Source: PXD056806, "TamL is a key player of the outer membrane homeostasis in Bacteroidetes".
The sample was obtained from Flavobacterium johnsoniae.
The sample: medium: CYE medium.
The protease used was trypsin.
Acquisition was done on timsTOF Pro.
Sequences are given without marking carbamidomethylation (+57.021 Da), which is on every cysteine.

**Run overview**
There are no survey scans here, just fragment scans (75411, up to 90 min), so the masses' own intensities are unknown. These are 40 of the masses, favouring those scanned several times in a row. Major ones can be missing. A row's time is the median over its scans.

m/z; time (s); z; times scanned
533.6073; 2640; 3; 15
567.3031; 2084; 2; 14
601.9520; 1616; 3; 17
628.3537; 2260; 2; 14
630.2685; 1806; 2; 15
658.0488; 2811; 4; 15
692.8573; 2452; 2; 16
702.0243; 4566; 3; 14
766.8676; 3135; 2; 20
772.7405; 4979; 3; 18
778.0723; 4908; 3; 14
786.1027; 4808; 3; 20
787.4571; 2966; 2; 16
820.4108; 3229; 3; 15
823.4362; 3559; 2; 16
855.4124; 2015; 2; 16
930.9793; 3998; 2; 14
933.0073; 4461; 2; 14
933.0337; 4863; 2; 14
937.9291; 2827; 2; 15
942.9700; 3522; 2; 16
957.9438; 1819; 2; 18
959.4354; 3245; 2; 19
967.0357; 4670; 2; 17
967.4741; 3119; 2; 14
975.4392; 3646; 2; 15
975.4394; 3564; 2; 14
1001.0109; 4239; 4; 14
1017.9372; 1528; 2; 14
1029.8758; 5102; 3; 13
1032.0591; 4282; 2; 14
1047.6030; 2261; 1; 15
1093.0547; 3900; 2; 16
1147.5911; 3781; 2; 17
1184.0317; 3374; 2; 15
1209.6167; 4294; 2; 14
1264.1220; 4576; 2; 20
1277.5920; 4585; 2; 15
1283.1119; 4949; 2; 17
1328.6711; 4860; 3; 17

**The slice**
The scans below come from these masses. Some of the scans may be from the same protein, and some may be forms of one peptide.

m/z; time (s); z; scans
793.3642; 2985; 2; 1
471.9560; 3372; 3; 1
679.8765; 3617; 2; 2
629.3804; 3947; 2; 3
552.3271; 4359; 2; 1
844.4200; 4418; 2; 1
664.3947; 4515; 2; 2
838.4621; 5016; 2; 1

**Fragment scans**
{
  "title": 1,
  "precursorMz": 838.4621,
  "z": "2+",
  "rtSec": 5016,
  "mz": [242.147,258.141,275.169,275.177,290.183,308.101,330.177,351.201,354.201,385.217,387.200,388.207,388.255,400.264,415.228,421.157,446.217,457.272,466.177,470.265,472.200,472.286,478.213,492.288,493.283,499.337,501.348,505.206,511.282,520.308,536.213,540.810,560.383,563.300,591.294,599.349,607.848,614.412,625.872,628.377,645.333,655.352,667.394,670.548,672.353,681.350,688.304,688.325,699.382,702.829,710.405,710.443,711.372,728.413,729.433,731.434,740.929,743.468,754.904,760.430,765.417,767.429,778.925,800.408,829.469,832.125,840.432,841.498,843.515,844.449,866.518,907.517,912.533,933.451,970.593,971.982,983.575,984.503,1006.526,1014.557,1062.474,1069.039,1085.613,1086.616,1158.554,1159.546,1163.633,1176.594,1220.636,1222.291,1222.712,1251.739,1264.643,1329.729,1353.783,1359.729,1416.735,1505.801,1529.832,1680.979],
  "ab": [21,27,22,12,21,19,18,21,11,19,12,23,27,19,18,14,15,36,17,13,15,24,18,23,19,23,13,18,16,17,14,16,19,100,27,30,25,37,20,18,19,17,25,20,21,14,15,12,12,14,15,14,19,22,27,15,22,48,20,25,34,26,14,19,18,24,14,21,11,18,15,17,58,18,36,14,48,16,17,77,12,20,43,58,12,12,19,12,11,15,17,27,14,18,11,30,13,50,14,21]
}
Suggested sequence: GLFCLDNLELLLQK
Est. probability: 0.99
Protein: Aminotransferase, class V (Fjoh_2795, A5FG50)
Peaks accounted for: 258.141 y2-NH3, 275.169 y2, 290.183 a3, 388.255 y3, 472.200 int. DNLE, 478.213 b4, 501.348 y4, 536.213 int. FCLD, 563.300 a5, 591.294 b5, 614.412 y5, 688.304 b6-H2O, 743.468 y6, 829.469 p-H2O^2, 933.451 b8, 970.593 y8, 1062.474 b9, 1085.613 y9, 1158.554 b10-NH3, 1505.801 y12, 1529.832 b13
Apparently also in the isolation window: RLDFPVLAAPAVTFGDITEVPKR, 3+, precursor 838.13. Ions: 385.217 b3, 400.264 y3, 499.337 y4, 628.377 y5, 841.498 b7, 912.533 b8, 1014.557 y9

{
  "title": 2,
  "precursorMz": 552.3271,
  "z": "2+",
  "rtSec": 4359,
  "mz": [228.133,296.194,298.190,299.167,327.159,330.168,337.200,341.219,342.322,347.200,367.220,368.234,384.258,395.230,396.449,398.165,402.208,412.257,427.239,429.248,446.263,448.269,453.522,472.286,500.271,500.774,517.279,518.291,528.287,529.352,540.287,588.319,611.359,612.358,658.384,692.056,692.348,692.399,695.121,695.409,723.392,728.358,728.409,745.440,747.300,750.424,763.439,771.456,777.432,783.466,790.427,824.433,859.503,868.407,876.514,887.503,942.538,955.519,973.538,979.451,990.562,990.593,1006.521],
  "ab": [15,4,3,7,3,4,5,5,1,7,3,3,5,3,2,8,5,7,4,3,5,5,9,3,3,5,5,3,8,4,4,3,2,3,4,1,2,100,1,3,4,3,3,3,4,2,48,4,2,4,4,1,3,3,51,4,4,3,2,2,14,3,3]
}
Suggested sequence: INLAPFLSTK
Est. probability: 0.99
Protein: FAD dependent oxidoreductase (Fjoh_1858, A5FIT3)
Peaks accounted for: 228.133 b2, 341.219 b3, 384.258 a4, 395.230 b4-NH3, 412.257 b4, 429.248 int. LAPF, 448.269 y4, 692.399 y6, 763.439 y7, 859.503 y8-NH3, 876.514 y8, 973.538 y9-NH3, 990.562 y9

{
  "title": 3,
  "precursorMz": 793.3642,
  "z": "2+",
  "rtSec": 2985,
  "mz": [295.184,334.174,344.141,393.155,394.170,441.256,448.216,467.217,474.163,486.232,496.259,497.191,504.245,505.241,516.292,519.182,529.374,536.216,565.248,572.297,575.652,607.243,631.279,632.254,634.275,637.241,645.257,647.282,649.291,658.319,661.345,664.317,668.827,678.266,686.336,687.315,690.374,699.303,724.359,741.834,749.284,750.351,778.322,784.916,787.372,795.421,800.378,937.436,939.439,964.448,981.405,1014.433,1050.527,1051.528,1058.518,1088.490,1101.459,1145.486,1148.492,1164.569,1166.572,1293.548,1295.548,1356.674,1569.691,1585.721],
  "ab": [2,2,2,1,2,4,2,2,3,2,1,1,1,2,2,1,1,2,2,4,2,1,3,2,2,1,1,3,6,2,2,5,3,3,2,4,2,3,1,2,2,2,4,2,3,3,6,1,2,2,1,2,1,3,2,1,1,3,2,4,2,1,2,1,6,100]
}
Suggested sequence: SGNYNIHNNMFFK
Est. probability: 0.99
Protein: PD-(D/E)XK nuclease superfamily protein (Fjoh_3587, A5FDX0)
Peaks accounted for: 441.256 y3, 519.182 b5-NH3, 536.216 b5, 572.297 y4, 631.279 b6-H2O, 649.291 b6, 664.317 y10^2, 686.336 y5, 800.378 y6, 937.436 y7, 1014.433 b9, 1050.527 y8, 1145.486 b10, 1164.569 y9, 1585.721 p

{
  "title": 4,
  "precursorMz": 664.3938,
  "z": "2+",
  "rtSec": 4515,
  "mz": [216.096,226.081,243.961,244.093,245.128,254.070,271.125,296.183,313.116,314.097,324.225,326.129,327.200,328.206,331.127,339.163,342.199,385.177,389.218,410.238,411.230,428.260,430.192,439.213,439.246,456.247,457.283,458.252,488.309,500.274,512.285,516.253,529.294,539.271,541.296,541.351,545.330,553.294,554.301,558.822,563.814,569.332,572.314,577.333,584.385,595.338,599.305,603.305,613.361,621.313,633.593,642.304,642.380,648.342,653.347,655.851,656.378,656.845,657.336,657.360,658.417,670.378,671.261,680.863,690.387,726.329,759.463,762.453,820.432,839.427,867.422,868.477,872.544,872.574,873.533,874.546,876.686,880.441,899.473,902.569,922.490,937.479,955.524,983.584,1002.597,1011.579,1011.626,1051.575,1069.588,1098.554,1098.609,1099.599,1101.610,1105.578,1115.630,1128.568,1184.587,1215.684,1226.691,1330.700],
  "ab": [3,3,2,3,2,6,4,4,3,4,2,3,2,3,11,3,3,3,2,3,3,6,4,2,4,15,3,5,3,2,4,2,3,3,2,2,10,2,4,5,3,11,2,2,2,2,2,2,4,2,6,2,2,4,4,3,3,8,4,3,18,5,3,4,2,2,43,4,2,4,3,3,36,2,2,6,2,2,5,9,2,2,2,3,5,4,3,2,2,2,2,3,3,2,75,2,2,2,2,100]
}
Suggested sequence: LVNEITIGDLIK
Est. probability: 0.99
Protein: Aminotransferase, class V (Fjoh_2795, A5FG50)
Peaks accounted for: 327.200 b3, 428.260 y8-NH3^2, 439.213 b4-NH3, 456.247 b4, 488.309 y4, 545.330 y5, 569.332 b5, 642.380 a6, 653.347 b6-NH3, 658.417 y6, 670.378 b6, 759.463 y7, 872.544 y8, 955.524 b9, 983.584 y9-H2O, 1051.575 b10-NH3, 1098.609 y10-NH3, 1115.630 y10

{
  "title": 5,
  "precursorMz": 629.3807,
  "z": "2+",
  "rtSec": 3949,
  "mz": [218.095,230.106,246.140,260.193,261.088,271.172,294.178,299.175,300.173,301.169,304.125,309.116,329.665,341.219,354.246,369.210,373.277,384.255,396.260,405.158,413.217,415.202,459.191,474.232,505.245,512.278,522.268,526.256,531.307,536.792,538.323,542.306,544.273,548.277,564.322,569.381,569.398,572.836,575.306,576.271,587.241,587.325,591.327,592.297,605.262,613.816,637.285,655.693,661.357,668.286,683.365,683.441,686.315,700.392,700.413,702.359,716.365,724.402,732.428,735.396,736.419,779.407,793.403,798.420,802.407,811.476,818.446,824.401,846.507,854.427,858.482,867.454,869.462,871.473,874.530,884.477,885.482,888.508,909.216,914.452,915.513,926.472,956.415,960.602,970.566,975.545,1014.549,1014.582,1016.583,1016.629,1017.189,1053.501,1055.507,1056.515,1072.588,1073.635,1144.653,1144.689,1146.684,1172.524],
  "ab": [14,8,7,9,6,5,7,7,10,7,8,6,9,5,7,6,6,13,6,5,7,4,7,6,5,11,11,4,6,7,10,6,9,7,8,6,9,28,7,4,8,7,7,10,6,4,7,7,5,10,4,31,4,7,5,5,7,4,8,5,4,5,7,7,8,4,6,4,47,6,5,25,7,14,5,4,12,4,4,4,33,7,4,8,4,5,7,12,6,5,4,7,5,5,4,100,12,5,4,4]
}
Suggested sequence: IAGGLYNPVILK
Est. probability: 0.99
Protein: FAD dependent oxidoreductase (Fjoh_1858, A5FIT3)
Peaks accounted for: 260.193 y2, 299.175 b4, 373.277 y3, 474.232 int. YNPV, 564.322 y11-NH3^2, 569.398 y5, 572.836 y11^2, 683.441 y6, 846.507 y7, 885.482 b9, 1016.629 y9, 1073.635 y10, 1144.689 y11

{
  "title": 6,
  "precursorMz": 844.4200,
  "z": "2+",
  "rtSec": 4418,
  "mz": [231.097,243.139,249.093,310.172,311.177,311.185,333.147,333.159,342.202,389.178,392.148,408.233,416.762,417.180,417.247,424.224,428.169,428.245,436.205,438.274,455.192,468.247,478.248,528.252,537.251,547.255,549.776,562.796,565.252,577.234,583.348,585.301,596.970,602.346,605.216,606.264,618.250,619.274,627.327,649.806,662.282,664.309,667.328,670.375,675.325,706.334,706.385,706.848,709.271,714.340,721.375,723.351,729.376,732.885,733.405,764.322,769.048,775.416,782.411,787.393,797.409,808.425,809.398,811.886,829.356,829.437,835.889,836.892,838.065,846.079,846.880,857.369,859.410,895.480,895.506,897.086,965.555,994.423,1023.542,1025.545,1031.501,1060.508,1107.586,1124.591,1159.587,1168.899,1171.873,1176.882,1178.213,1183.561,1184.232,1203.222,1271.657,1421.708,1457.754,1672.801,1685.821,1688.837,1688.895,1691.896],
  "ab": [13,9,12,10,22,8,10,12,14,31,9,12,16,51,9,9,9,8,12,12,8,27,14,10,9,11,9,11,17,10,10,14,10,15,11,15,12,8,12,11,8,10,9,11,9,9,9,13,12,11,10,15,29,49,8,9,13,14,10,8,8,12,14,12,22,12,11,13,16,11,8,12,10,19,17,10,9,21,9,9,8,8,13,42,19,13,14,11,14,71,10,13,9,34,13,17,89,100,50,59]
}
Suggested sequence: TEWFTQNSILSAYK
Est. probability: 0.99
Protein: PD-(D/E)XK nuclease superfamily protein (Fjoh_3587, A5FDX0)
Peaks accounted for: 231.097 b2, 310.172 y2, 389.178 a3, 417.180 b3, 468.247 y4, 562.796 y10^2, 627.327 y11-H2O^2, 729.376 y12^2, 895.480 y8, 994.423 b8, 1023.542 y9, 1107.586 y10-NH3, 1124.591 y10, 1271.657 y11, 1457.754 y12

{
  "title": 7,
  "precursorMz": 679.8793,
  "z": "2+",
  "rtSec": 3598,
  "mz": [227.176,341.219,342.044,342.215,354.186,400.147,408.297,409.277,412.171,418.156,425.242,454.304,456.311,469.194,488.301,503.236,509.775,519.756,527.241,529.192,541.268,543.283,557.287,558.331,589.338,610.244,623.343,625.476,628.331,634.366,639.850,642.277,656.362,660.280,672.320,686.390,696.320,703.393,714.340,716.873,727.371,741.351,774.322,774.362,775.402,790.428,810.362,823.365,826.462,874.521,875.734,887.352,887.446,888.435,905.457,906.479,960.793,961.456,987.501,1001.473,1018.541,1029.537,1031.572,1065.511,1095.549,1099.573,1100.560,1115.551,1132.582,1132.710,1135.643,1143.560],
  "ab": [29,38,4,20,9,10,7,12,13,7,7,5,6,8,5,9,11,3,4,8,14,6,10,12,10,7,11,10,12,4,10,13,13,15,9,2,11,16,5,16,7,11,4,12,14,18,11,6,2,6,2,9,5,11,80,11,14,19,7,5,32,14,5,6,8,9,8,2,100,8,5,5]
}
Suggested sequence: LINIDSNTLEVK
Est. probability: 0.99
Protein: PKD domain containing protein (Fjoh_1410, A5FK25)
Peaks accounted for: 227.176 b2, 341.219 b3, 418.156 int. DSNT, 454.304 b4, 488.301 y4, 509.775 y9^2, 623.343 y11^2, 656.362 b6, 703.393 y6, 790.428 y7, 887.446 y8-H2O, 888.435 y8-NH3, 905.457 y8, 1018.541 y9, 1115.551 y10-NH3, 1132.582 y10

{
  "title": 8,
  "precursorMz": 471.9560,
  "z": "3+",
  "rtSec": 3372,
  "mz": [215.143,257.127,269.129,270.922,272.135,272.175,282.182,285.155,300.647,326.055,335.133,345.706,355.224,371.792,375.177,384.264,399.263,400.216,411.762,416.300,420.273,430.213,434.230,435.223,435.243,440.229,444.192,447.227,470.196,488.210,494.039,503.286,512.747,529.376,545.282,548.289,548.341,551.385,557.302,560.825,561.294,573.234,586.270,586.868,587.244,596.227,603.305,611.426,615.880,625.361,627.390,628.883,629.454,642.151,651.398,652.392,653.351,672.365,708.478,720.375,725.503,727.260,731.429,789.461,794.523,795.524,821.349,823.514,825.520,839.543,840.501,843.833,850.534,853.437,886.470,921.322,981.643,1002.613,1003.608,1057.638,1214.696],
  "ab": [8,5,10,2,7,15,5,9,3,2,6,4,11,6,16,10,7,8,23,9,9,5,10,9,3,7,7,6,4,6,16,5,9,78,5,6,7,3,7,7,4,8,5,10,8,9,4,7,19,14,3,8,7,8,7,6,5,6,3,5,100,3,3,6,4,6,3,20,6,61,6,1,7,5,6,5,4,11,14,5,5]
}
Compared with scan 5, the neutral mass is about 156.10 Da heavier. Shifted by that mass: scan 5's y2 to 416.300 (y3 here), y3 to 529.376 (y4 here), y5 to 725.503 (y6 here), y6 to 839.543 (y7 here), y7 to 1002.613 (y8 here).
Suggested sequence: IAGGLYNPVILKR
Est. probability: 0.99
Protein: FAD dependent oxidoreductase (Fjoh_1858, A5FIT3)
Peaks accounted for: 399.263 y3-NH3, 411.762 y7-NH3^2, 416.300 y3, 420.273 y7^2, 529.376 y4, 557.302 b6-H2O, 586.868 y10^2, 611.426 y5-NH3, 708.478 y6-NH3, 725.503 y6, 839.543 y7, 1002.613 y8

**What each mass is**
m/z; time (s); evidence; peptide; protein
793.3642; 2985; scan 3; SGNYNIHNNMFFK; PD-(D/E)XK nuclease superfamily protein (A5FDX0)
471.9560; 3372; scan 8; IAGGLYNPVILKR; FAD dependent oxidoreductase (A5FIT3)
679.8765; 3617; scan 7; LINIDSNTLEVK; PKD domain containing protein (A5FK25)
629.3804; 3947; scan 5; IAGGLYNPVILK; FAD dependent oxidoreductase (A5FIT3)
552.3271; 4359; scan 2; INLAPFLSTK; FAD dependent oxidoreductase (A5FIT3)
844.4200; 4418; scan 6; TEWFTQNSILSAYK; PD-(D/E)XK nuclease superfamily protein (A5FDX0)
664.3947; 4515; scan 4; LVNEITIGDLIK; Aminotransferase, class V (A5FG50)
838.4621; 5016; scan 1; GLFCLDNLELLLQK; Aminotransferase, class V (A5FG50)

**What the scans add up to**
- Scans 1 and 4: 2 peptides of Aminotransferase, class V (Fjoh_2795, A5FG50). These scans cover residues 171-184 and 417-428 of its 495 residues.
- Scans 2, 5 and 8: 3 peptides of FAD dependent oxidoreductase (Fjoh_1858, A5FIT3). These scans cover residues 40-52 and 107-116 of its 357 residues.
- Scans 3 and 6: 2 peptides of PD-(D/E)XK nuclease superfamily protein (Fjoh_3587, A5FDX0). These scans cover residues 97-109 and 153-166 of its 318 residues.